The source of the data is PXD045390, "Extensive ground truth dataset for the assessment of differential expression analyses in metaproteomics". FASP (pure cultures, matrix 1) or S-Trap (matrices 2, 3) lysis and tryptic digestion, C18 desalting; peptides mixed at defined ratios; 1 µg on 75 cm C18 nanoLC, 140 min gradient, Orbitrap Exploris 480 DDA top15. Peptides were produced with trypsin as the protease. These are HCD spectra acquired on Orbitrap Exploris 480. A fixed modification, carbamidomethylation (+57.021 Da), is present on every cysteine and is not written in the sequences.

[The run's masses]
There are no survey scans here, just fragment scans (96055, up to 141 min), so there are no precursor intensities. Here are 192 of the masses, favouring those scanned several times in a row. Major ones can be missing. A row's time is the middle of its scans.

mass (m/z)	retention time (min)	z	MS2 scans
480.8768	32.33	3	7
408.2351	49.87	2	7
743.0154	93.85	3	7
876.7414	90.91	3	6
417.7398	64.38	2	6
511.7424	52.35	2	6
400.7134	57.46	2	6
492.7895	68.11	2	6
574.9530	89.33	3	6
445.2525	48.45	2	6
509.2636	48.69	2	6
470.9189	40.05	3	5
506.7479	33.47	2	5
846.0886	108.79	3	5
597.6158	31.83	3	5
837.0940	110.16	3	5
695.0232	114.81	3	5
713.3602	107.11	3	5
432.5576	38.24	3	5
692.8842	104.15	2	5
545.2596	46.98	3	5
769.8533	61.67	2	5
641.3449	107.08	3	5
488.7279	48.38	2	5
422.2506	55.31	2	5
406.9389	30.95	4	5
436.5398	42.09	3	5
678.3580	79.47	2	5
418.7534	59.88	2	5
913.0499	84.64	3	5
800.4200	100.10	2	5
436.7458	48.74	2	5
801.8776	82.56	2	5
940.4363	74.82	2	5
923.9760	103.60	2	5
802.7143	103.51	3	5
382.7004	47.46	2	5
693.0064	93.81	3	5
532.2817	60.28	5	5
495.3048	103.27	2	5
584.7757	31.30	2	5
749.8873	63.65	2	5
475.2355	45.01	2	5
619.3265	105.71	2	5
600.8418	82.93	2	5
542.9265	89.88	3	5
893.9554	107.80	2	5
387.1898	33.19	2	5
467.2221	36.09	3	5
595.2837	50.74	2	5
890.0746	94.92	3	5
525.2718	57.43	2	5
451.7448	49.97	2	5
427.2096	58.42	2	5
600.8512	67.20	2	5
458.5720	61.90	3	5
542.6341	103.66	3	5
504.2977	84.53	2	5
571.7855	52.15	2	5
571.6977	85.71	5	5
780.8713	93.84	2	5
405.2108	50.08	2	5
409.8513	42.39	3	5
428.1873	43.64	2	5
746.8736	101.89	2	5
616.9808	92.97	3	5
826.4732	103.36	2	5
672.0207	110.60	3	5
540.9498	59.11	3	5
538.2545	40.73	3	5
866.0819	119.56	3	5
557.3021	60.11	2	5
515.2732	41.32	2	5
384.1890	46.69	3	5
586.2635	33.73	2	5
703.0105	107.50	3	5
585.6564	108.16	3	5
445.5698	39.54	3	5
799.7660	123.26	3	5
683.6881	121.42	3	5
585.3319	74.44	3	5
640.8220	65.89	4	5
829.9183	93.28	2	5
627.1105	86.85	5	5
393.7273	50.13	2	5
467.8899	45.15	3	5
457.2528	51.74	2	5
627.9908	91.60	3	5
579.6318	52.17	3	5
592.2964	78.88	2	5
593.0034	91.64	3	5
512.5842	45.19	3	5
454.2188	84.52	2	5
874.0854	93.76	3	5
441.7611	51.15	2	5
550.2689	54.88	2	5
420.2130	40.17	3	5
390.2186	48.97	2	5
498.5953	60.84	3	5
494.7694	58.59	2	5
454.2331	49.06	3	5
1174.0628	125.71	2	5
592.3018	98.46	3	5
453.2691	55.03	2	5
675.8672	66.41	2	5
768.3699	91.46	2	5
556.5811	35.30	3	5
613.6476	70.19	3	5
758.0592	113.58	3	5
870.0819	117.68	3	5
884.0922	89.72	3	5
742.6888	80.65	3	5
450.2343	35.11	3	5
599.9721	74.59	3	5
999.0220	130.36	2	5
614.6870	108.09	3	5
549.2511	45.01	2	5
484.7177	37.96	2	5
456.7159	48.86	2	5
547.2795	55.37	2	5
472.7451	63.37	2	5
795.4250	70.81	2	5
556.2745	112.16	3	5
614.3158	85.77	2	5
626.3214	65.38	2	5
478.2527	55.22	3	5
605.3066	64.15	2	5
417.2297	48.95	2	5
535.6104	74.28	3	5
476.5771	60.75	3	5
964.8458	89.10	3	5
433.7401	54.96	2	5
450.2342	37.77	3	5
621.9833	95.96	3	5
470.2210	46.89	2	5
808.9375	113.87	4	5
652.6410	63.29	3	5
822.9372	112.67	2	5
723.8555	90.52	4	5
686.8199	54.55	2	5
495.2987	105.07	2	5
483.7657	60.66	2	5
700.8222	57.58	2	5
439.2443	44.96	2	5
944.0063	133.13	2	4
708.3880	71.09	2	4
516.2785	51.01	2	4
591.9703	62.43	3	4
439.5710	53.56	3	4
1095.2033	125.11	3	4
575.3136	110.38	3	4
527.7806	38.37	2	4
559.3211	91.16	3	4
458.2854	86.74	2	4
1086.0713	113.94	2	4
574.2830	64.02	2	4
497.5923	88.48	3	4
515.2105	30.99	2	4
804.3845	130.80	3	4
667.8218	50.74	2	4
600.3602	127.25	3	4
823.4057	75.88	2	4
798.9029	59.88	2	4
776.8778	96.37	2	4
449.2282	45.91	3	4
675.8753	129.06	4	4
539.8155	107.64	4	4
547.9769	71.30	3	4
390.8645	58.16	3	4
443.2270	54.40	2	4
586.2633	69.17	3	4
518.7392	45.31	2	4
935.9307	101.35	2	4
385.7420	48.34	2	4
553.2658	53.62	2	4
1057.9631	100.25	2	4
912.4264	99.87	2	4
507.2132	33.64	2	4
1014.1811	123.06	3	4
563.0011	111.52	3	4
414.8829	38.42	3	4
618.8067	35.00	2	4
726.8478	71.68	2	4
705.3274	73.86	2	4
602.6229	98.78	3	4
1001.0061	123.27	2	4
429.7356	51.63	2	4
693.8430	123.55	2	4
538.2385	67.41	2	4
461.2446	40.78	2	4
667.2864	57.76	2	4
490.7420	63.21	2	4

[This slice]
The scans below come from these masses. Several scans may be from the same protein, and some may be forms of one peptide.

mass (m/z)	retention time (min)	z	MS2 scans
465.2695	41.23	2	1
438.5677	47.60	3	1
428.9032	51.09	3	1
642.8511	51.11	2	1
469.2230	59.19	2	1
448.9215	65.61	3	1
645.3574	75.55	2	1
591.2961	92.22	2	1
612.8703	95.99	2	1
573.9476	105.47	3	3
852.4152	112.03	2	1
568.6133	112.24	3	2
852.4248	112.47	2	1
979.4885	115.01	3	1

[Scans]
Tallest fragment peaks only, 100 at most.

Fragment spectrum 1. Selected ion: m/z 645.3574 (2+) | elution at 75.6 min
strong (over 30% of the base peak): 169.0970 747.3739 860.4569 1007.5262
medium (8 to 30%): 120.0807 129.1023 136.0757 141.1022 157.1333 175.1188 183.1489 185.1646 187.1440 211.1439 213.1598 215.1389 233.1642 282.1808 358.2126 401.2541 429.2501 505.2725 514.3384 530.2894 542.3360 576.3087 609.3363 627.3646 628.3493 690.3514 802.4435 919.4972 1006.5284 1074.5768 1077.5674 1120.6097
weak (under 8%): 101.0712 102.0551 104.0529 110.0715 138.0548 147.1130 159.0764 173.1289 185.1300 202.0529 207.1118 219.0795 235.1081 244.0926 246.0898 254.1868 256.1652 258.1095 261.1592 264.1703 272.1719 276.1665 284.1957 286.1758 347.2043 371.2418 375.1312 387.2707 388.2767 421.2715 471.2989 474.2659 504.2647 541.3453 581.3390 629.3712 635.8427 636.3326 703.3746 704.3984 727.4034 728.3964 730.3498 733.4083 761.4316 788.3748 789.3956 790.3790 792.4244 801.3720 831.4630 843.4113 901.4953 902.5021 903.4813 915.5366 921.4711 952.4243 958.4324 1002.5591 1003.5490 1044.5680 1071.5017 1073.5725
Putative peptide: APLFLGNAGTATR picked at isotope +1 90%
Peak assignments: {"y8": 747.3739, "y9": 860.4569, "y10": 1007.5262, "b2": 169.0970, "a2": 141.1022, "b3": 282.1808, "y11": 1120.6097, "b4": 429.2501, "y1": 175.1188, "PL internal": 211.1439, "PL-CO internal": 183.1489, "PLF internal": 358.2126, "y7": 690.3514, "a4": 401.2541, "Imm-F": 120.0807, "y5": 505.2725, "y12++": 609.3363, "y6": 576.3087, "a5": 514.3384, "LF-CO internal": 233.1642, "b5": 542.3360, "LF internal": 261.1592, "PLFL internal": 471.2989, "b3-H2O": 264.1703, "GT internal": 159.0764, "b6-H2O": 581.3390, "y2": 276.1665, "y8-NH3": 730.3498, "y3": 347.2043, "a3": 254.1868, "precursor-H2O++": 635.8427, "y10++": 504.2647}
Apparently also in the isolation window: LVASGTGYGLVPR [z=2] - b2 213.1598, y2 272.1719, b3 284.1957, y3 371.2418, y5 541.3453, y7 761.4316, y9 919.4972, y10 1006.5284, y11 1077.5674

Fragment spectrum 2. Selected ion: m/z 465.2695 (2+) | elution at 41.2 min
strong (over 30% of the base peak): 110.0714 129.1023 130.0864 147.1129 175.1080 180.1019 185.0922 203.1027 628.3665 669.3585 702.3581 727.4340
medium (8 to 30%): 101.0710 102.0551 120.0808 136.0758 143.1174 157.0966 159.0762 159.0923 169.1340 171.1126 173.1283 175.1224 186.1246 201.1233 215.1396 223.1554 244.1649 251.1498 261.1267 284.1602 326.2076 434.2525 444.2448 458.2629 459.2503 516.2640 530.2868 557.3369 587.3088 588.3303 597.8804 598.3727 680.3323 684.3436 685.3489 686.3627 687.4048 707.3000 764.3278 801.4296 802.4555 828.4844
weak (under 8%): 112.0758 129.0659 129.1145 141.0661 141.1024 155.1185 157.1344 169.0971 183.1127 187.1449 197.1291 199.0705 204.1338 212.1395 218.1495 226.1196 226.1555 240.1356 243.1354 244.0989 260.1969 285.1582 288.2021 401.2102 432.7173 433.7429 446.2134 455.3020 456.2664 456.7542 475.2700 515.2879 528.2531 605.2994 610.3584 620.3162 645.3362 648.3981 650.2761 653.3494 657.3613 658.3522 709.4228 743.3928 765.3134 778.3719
Putative peptide: KESIDLPK 40%; else MRRLEPK 5%
Another sequence also explains some of the peaks.
Peak assignments (best match): {"y1-H2O": 129.1023, "b6-NH3": 669.3585, "y1-NH3": 130.0864, "y1": 147.1129, "y2": 244.1649, "y7": 801.4296, "Imm-E": 102.0551, "b4": 458.2629, "b6": 686.3627, "y2-H2O": 226.1555, "precursor-NH3++": 456.7542, "precursor-H2O++": 456.2664, "b2-H2O": 240.1356}

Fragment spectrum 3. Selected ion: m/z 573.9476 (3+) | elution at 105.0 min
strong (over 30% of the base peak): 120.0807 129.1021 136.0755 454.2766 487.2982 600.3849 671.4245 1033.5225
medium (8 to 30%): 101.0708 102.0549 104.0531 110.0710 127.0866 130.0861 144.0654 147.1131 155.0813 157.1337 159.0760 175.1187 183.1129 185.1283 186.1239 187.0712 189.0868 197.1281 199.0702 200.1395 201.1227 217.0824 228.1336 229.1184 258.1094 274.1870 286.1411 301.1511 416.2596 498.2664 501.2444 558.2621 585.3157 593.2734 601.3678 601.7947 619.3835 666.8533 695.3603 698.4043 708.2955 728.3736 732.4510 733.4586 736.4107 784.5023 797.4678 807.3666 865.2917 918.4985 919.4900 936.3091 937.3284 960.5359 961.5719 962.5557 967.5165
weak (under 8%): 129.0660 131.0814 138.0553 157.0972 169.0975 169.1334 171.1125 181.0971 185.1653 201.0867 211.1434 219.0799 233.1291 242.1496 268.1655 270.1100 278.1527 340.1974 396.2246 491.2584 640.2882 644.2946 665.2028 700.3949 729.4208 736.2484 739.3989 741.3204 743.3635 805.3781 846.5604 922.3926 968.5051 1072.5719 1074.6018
Putative peptide: AM[+15.9949]DTDDAEALALALQR 90%
Peak assignments: {"y6": 671.4245, "y4": 487.2982, "y5": 600.3849, "Imm-E": 102.0549, "y1": 175.1187, "b9": 936.3091, "b2-CH4SO": 155.0813, "Imm-Q": 101.0708, "y3": 416.2596, "b8": 865.2917, "Imm-M": 104.0531, "y7": 784.5023, "b3-CH4SO": 270.1100, "b7": 736.2484, "b6": 665.2028, "b2": 219.0799}

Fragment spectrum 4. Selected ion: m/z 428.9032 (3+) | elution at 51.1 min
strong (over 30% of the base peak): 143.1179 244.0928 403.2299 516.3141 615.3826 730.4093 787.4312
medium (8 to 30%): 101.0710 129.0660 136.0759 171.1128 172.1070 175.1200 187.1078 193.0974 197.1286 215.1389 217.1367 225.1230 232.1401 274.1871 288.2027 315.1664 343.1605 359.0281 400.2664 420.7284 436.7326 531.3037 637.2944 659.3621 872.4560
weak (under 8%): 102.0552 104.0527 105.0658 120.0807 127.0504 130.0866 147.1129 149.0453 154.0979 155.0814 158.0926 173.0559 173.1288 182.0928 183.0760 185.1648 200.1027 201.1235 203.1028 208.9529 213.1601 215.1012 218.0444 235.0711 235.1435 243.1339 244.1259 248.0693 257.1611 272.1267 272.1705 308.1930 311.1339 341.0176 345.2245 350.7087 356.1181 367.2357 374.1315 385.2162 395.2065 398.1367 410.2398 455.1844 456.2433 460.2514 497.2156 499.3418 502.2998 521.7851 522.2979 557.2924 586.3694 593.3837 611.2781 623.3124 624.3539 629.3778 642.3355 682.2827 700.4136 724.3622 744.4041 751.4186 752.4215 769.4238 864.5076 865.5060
Putative peptide: ELGIGDNSVPKR 90%
Peak assignments: {"y3": 400.2664, "a2": 215.1389, "y8++": 436.7326, "y1": 175.1200, "y8": 872.4560, "b2-H2O": 225.1230, "y5": 586.3694, "y6": 700.4136, "y10++": 521.7851, "y4": 499.3418, "y6++": 350.7087, "a1": 102.0552, "b2": 243.1339, "y1-NH3": 158.0926}

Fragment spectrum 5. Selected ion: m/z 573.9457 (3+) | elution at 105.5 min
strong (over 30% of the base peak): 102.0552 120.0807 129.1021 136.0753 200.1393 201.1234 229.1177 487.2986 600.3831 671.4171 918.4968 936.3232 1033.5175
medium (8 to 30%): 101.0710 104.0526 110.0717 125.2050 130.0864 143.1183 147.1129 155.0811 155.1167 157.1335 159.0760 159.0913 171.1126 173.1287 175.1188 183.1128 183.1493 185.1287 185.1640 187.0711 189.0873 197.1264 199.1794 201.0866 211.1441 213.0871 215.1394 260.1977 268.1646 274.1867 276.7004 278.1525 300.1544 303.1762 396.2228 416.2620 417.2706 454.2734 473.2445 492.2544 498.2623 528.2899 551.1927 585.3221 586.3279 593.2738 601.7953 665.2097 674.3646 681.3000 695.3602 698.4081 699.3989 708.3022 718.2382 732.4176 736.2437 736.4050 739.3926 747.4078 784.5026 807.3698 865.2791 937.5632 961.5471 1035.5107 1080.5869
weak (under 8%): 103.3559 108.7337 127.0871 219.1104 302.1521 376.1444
The same precursor as scan 3 and at about the same time. The peaks in common include scan 3's b8, b9, y1, y3, y4, y5, y6 and y7.
Putative peptide: AM[+15.9949]DTDDAEALALALQR 99%
Peak assignments: {"y6": 671.4171, "y5": 600.3831, "y4": 487.2986, "b9": 936.3232, "Imm-E": 102.0552, "y3": 416.2620, "y7": 784.5026, "y1": 175.1188, "Imm-Q": 101.0710, "b8": 865.2791, "b2-CH4SO": 155.0811, "b6": 665.2097, "b7": 736.2437, "y2": 303.1762, "Imm-M": 104.0526, "b7-H2O": 718.2382}

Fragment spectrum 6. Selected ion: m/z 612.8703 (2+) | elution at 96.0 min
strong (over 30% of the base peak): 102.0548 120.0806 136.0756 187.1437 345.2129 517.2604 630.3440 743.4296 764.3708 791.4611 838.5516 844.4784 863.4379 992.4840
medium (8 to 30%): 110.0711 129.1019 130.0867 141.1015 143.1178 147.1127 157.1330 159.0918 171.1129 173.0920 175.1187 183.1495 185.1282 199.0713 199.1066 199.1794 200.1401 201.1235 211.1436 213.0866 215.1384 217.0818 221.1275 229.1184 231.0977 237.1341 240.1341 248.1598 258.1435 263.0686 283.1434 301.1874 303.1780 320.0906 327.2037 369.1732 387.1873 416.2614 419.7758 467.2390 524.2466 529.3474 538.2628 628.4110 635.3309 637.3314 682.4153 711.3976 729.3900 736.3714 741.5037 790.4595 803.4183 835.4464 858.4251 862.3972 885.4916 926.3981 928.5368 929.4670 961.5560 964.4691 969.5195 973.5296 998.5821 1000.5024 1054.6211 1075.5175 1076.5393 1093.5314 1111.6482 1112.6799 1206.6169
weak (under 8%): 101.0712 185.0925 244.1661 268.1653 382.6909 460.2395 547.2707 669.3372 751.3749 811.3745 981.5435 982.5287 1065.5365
Putative peptide: IGSEPLVLIAGR 99%
Peak assignments: {"y8": 838.5516, "Imm-E": 102.0548, "b8-H2O": 791.4611, "y11": 1111.6482, "b2": 171.1129, "y5": 529.3474, "y8++": 419.7758, "y1": 175.1187, "b3": 258.1435, "b4-H2O": 369.1732, "y6": 628.4110, "y3": 303.1780, "a2": 143.1178, "y4": 416.2614, "y7": 741.5037, "y10": 1054.6211, "b4": 387.1873, "b3-H2O": 240.1341}
Apparently also in the isolation window: YFRPAEVETLLGDPTK [z=3] - y1 147.1127, y2 248.1598, y3 345.2129, y4 460.2395, b3 467.2390, y5 517.2604, y6 630.3440, b5 635.3309, y7 743.4296, b6 764.3708, y8 844.4784, b7 863.4379, b8 992.4840, b9 1093.5314, b10 1206.6169

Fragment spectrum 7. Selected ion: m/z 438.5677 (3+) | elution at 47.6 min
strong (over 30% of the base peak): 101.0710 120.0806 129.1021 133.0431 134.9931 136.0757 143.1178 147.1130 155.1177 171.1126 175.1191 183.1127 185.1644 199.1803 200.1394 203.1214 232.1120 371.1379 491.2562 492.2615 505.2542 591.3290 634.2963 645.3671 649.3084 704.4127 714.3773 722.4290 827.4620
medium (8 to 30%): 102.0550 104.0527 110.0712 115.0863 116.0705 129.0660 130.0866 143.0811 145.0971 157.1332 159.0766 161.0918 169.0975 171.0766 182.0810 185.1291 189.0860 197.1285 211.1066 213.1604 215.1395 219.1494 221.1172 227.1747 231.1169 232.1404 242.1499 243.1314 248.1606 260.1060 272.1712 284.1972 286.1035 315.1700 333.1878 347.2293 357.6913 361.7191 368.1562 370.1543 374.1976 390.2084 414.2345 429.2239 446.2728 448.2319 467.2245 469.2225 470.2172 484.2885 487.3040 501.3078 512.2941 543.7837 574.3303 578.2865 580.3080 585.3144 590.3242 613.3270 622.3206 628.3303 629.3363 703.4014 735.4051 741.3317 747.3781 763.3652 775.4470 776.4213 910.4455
Putative peptide: QVCVITEHVTK 99%
Peak assignments: {"y6": 714.3773, "y1-H2O": 129.1021, "Imm-C(cam)": 133.0431, "y7": 827.4620, "a1": 101.0710, "y1": 147.1130, "a2": 200.1394, "b3-NH3": 371.1379, "Imm-H": 110.0712, "b4-H2O": 469.2225, "y1-NH3": 130.0866, "y5": 613.3270, "y4": 484.2885, "Imm-E": 102.0550, "y6++": 357.6913, "y2-NH3++": 116.0705, "y7++": 414.2345, "b3-H2O": 370.1543, "TEHV internal": 467.2245, "y2": 248.1606, "b2-NH3": 211.1066, "TEH internal": 368.1562, "y3": 347.2293, "y9++": 543.7837}

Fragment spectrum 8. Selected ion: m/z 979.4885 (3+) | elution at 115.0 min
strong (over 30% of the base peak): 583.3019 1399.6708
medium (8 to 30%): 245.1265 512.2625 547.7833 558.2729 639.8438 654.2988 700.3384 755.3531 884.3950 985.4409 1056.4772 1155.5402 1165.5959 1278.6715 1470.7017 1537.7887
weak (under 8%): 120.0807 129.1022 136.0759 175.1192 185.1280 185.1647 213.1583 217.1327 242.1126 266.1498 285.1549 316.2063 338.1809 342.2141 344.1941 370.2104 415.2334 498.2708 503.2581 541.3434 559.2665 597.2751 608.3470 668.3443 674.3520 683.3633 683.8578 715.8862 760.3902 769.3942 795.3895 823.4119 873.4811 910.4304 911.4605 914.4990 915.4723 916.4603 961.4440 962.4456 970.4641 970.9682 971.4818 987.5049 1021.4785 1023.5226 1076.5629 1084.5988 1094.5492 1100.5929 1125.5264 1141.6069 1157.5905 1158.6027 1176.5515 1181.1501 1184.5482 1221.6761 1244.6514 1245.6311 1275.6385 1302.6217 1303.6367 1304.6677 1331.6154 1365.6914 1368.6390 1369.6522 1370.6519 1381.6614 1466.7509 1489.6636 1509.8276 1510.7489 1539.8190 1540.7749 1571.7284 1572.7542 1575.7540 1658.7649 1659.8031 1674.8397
Putative peptide: DSQARPPASLAALSTAPFVATETGCVYR 99%
Peak assignments: {"y12": 1399.6708, "b12++": 583.3019, "b11++": 547.7833, "b12": 1165.5959, "y9": 1056.4772, "b16": 1537.7887, "b13++": 639.8438, "y8": 985.4409, "y6": 755.3531, "b13": 1278.6715, "y13": 1470.7017, "y5": 654.2988, "b10++": 512.2625, "b5": 558.2729, "y12++": 700.3384, "y7": 884.3950, "PF internal": 245.1265, "y10": 1155.5402, "b11": 1094.5492, "y1": 175.1192, "PFV internal": 344.1941, "b16-H2O++": 760.3902, "b10-H2O++": 503.2581, "b10": 1023.5226, "b9": 910.4304, "y15": 1658.7649, "Imm-F": 120.0807, "PF-CO internal": 217.1327, "y2": 338.1809, "b16++": 769.3942, "Imm-Y": 136.0759, "b14++": 683.3633, "b15": 1466.7509, "y4": 597.2751, "b14-H2O++": 674.3520, "PPA internal": 266.1498, "b14": 1365.6914, "b27++": 1381.6614, "y14": 1571.7284, "b8": 823.4119, "y11": 1302.6217, "APFV internal": 415.2334, "b11-H2O": 1076.5629, "LA internal": 185.1280}

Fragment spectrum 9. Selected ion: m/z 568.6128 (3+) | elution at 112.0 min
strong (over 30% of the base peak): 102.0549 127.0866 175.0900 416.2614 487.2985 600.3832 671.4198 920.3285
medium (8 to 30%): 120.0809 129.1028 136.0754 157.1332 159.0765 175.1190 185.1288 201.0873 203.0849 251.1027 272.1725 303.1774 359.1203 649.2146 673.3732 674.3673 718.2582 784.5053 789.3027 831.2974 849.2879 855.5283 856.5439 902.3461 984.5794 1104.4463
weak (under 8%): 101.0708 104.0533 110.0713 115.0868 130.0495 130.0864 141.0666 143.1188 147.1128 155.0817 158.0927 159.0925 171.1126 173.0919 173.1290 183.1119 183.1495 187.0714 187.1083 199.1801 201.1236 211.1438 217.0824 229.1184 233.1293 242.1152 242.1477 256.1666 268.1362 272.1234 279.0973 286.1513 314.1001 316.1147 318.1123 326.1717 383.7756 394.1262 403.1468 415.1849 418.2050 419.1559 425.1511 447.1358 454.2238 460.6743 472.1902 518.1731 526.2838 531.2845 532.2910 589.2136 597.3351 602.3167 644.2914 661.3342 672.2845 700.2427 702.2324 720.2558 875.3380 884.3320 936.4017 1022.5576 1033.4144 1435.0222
Compared with scan 5, this peptide measures about 16.00 Da lighter. Shared peaks include that scan's y1, y2, y3, y4, y5, y6 and y7. Moved by the same mass: that scan's b6 to 649.2146, b7 to 720.2558, b8 to 849.2879, b9 to 920.3285.
Putative peptide: AMDTDDAEALALALQR 99%
Peak assignments: {"y6": 671.4198, "y4": 487.2985, "y5": 600.3832, "a2": 175.0900, "Imm-E": 102.0549, "y3": 416.2614, "b9": 920.3285, "y7": 784.5053, "y1": 175.1190, "AL-CO internal": 157.1332, "b8": 849.2879, "AL internal": 185.1288, "AE internal": 201.0873, "y2": 303.1774, "b2": 203.0849, "b11": 1104.4463, "y9": 984.5794, "b6": 649.2146, "DA-CO internal": 159.0765, "DT internal": 217.0824, "ALA internal": 256.1666, "DA internal": 187.0714, "b7": 720.2558, "b10": 1033.4144, "Imm-Q": 101.0708, "TDDA internal": 403.1468, "y2-NH3": 286.1513, "AEA internal": 272.1234, "Imm-M": 104.0533, "b3": 318.1123, "DTDD internal": 447.1358, "b7-H2O": 702.2324, "b4": 419.1559, "AE-CO internal": 173.0919, "DAE internal": 316.1147, "y1-NH3": 158.0927, "LQ internal": 242.1477}

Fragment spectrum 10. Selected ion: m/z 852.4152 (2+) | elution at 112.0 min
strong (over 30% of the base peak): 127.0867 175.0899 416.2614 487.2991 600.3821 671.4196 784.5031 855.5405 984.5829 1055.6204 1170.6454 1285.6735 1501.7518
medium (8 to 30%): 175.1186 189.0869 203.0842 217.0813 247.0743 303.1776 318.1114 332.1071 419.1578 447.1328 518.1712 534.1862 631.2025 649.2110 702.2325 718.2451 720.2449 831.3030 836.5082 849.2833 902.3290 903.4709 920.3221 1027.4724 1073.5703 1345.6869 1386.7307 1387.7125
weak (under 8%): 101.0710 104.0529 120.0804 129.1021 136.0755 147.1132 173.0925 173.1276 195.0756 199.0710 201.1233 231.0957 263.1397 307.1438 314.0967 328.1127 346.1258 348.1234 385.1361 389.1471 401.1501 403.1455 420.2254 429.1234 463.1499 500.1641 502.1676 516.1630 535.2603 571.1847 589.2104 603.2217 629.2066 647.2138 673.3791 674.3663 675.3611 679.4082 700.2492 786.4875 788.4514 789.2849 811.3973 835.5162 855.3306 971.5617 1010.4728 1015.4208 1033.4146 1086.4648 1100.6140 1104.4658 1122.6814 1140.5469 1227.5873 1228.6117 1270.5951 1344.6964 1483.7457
The same neutral mass as scan 9, at another charge and at about the same time. Shared peaks include that scan's y1, y2, y3, y4, y5, y6, y7 and y9.
Putative peptide: AMDTDDAEALALALQR 99%
Peak assignments: {"y6": 671.4196, "y8": 855.5405, "y9": 984.5829, "y7": 784.5031, "y4": 487.2991, "y5": 600.3821, "a2": 175.0899, "y11": 1170.6454, "y10": 1055.6204, "y12": 1285.6735, "y3": 416.2614, "y14": 1501.7518, "b2": 203.0842, "y1": 175.1186, "b3": 318.1114, "y2": 303.1776, "DT internal": 217.0813, "y13": 1386.7307, "DTDD internal": 447.1328, "DTD internal": 332.1071, "b7": 720.2449, "b4": 419.1578, "b9": 920.3221, "MD internal": 247.0743, "b7-H2O": 702.2325, "b6": 649.2110, "b5": 534.1862, "b6-H2O": 631.2025, "DT-CO internal": 189.0869, "b10": 1033.4146, "Imm-M": 104.0529, "MDTD internal": 463.1499, "TDDA internal": 403.1455, "DTD-H2O internal": 314.0967, "DT-H2O internal": 199.0710, "MDT internal": 348.1234, "y14-H2O": 1483.7457, "b4-H2O": 401.1501, "Imm-Q": 101.0710}

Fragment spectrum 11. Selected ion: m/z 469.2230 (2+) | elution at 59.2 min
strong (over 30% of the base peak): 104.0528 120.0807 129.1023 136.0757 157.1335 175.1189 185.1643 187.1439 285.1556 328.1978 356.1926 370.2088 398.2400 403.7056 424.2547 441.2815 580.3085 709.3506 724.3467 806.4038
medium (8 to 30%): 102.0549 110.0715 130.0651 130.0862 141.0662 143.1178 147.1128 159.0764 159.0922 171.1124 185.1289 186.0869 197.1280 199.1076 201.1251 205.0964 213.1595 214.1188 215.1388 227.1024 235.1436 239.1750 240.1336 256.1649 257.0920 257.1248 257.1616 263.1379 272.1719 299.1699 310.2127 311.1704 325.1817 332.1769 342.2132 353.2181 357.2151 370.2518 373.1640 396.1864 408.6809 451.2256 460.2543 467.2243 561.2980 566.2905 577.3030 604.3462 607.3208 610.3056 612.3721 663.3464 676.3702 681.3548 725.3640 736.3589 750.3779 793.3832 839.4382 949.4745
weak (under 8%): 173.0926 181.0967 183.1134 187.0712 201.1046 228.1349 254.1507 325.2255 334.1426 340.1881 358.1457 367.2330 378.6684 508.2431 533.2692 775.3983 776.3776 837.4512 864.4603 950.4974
Putative peptide: MPELYER 55%; else MPEIYER 20%
These differ only by I and L, which have the same mass.
Peak assignments (best match): {"y6": 806.4038, "Imm-M": 104.0528, "y5": 709.3506, "y6++": 403.7056, "Imm-Y": 136.0757, "y4": 580.3085, "y1": 175.1189, "y3": 467.2243, "Imm-E": 102.0549, "b3": 358.1457, "a2": 201.1046, "PEL internal": 340.1881}

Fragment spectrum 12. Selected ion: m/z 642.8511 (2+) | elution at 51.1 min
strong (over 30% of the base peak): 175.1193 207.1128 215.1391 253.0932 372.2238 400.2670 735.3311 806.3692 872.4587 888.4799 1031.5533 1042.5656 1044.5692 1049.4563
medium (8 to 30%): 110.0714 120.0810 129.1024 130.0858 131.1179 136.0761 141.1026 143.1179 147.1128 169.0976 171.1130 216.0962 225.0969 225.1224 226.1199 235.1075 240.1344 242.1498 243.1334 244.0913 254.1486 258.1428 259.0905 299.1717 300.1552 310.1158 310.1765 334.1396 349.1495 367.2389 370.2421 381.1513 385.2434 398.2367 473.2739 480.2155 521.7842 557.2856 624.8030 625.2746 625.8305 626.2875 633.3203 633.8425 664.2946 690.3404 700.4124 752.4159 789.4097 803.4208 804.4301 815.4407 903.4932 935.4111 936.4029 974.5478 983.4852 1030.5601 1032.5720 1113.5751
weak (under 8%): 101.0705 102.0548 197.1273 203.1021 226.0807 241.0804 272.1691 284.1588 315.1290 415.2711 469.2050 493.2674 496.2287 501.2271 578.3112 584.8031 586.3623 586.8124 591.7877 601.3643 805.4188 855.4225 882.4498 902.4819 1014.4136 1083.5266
Same neutral mass as scan 4, in a different charge state and at about the same time. Shared peaks include that scan's b2, y1, y3, y5, y6, y8 and y10++.
Putative peptide: ELGIGDNSVPKR 99%
Peak assignments: {"y8": 872.4587, "y3": 400.2670, "y10": 1042.5656, "y1": 175.1193, "a2": 215.1391, "b3": 300.1552, "precursor-H2O++": 633.8425, "y10++": 521.7842, "b2-H2O": 225.1224, "y6": 700.4124, "y7": 815.4407, "b2": 243.1334, "y9++": 493.2674, "y5": 586.3623, "SVP internal": 284.1588, "a1": 102.0548, "y8-NH3": 855.4225}

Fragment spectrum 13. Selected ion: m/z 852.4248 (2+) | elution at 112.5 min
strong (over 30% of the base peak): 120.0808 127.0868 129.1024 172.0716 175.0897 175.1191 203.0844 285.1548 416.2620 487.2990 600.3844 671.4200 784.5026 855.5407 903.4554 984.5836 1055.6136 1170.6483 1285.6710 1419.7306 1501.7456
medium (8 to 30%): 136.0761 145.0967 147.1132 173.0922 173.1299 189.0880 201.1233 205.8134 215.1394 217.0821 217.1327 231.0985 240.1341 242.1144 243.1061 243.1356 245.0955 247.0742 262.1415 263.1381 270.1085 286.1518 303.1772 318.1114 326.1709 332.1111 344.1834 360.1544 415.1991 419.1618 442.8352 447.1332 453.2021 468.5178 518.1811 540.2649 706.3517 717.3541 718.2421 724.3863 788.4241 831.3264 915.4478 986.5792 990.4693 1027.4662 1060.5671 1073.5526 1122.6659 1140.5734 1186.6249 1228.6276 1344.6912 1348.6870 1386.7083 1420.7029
The same neutral mass as scan 9, in a different charge state and at about the same time. Recurring here: scan 9's y1, y2, y3, y4, y5, y6, y7 and y9.
Putative peptide: AMDTDDAEALALALQR 90%
Peak assignments: {"y6": 671.4200, "y8": 855.5407, "y9": 984.5836, "y4": 487.2990, "y7": 784.5026, "a2": 175.0897, "y12": 1285.6710, "y5": 600.3844, "y11": 1170.6483, "y10": 1055.6136, "y3": 416.2620, "y1": 175.1191, "b2": 203.0844, "y14": 1501.7456, "b3": 318.1114, "DT internal": 217.0821, "y2": 303.1772, "MD internal": 247.0742, "DT-CO internal": 189.0880, "DTD internal": 332.1111, "b4": 419.1618, "DTDD internal": 447.1332, "y2-NH3": 286.1518}

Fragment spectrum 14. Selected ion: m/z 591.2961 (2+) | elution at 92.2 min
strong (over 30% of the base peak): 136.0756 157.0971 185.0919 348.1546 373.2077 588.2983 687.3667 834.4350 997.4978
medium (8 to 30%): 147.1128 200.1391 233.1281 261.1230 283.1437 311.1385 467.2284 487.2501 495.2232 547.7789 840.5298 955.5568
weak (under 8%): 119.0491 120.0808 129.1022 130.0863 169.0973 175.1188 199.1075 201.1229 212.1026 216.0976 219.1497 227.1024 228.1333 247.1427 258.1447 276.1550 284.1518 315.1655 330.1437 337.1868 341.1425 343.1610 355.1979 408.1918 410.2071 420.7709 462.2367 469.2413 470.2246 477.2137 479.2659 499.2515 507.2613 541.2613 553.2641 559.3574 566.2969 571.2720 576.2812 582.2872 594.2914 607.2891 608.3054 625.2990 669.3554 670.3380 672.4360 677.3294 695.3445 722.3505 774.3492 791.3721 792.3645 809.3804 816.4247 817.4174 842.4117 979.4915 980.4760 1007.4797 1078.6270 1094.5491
Putative peptide: unknown
Some peaks fit a peptide that may have been co-isolated: NIDPAILVTAR [z=2] - y1 175.1188, b2 228.1333, b3 343.1610, y5 559.3574, y6 672.4360, y8 840.5298, y9 955.5568

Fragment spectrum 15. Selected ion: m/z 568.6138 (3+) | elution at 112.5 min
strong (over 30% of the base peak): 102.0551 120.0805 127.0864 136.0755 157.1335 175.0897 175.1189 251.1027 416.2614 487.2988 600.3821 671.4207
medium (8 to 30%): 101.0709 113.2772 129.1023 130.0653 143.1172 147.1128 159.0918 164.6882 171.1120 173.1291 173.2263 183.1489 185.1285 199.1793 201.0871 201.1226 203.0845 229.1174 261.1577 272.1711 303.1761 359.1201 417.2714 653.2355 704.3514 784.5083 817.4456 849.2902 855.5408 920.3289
Same precursor as scan 9 and at about the same time. Shared peaks include scan 9's b9, y1, y2, y3, y4, y5, y6 and y7.
Putative peptide: AMDTDDAEALALALQR 99%
Peak assignments: {"y6": 671.4207, "y4": 487.2988, "y5": 600.3821, "Imm-E": 102.0551, "y3": 416.2614, "y1": 175.1189, "AL-CO internal": 157.1335, "a2": 175.0897, "y7": 784.5083, "b8": 849.2902, "b9": 920.3289, "AE internal": 201.0871, "AL internal": 185.1285, "y8": 855.5408, "b2": 203.0845, "y2": 303.1761, "Imm-Q": 101.0709}

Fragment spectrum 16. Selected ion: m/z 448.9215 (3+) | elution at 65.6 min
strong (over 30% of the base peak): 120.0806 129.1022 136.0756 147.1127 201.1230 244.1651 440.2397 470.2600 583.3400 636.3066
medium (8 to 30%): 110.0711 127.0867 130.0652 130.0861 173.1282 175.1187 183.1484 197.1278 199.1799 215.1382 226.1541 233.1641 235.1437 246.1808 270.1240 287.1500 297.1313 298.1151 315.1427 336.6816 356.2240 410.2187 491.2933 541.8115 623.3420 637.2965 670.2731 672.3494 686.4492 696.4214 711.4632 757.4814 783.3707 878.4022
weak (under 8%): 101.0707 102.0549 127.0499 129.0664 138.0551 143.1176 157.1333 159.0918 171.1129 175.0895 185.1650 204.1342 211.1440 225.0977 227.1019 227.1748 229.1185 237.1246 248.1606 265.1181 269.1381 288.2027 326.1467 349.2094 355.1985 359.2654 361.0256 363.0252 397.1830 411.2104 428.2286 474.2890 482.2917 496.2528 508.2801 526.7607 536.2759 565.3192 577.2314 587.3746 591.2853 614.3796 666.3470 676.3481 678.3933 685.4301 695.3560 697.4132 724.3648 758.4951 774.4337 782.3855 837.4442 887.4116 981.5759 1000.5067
Putative peptide: VYTSHAVIDIVK 99%
Peak assignments: {"Imm-Y": 136.0756, "y1-H2O": 129.1022, "y1": 147.1127, "a2": 235.1437, "y11++": 623.3420, "Imm-H": 110.0711, "y1-NH3": 130.0861, "y7": 757.4814, "y10++": 541.8115, "y6": 686.4492, "y2": 246.1808, "y9++": 491.2933, "y5": 587.3746, "y9-H2O++": 482.2917, "y3": 359.2654, "TSHA internal": 397.1830, "TSH internal": 326.1467, "y9": 981.5759, "y4": 474.2890}

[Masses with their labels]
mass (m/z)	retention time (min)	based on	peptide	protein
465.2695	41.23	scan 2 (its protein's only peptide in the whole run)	KESIDLPK (only a guess)	Transglycosylase SLT domain-containing protein (A0A7J5JYB6), if the peptide is right (rests on one peptide)
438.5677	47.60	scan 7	QVCVITEHVTK	pcaJ
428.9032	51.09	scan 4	ELGIGDNSVPKR	Ubiquinol-cytochrome c chaperone domain-containing protein (Q1MIS9)
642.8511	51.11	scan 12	ELGIGDNSVPKR	Ubiquinol-cytochrome c chaperone domain-containing protein (Q1MIS9)
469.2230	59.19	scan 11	MPELYER (uncertain)	Ubiquinol-cytochrome c chaperone domain-containing protein (Q1MIS9), if the peptide is right
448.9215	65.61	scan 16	VYTSHAVIDIVK	pcaJ
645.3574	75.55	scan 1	APLFLGNAGTATR picked at isotope +1	aroA
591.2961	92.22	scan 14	unassigned	-
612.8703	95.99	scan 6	IGSEPLVLIAGR	HTH-type transcriptional regulator TtuA (Q1MFK0)
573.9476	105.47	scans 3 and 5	AM[+15.9949]DTDDAEALALALQR	Ubiquinol-cytochrome c chaperone domain-containing protein (Q1MIS9)
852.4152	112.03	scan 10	AMDTDDAEALALALQR	Ubiquinol-cytochrome c chaperone domain-containing protein (Q1MIS9)
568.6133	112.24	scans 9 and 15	AMDTDDAEALALALQR	Ubiquinol-cytochrome c chaperone domain-containing protein (Q1MIS9)
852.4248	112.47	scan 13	AMDTDDAEALALALQR	Ubiquinol-cytochrome c chaperone domain-containing protein (Q1MIS9)
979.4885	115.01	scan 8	DSQARPPASLAALSTAPFVATETGCVYR	HTH-type transcriptional regulator TtuA (Q1MFK0)

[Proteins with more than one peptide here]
- Scans 3, 4, 5, 9, 10, 12, 13 and 15: 2 peptides of Ubiquinol-cytochrome c chaperone domain-containing protein (RL1636, Q1MIS9, Rhizobium johnstonii). These scans cover residues 88-99 and 117-132 of its 177 residues. Scan 11 may belong here too.
- Scans 6 and 8: 2 peptides of HTH-type transcriptional regulator TtuA (RL2784, Q1MFK0, Rhizobium johnstonii). These scans cover residues 161-200 of its 307 residues.
- Scans 7 and 16: 2 peptides of 3-oxoadipate CoA-transferase subunit B (pcaJ, Q1M699, Rhizobium johnstonii). These scans cover residues 146-156 and 179-190 of its 229 residues.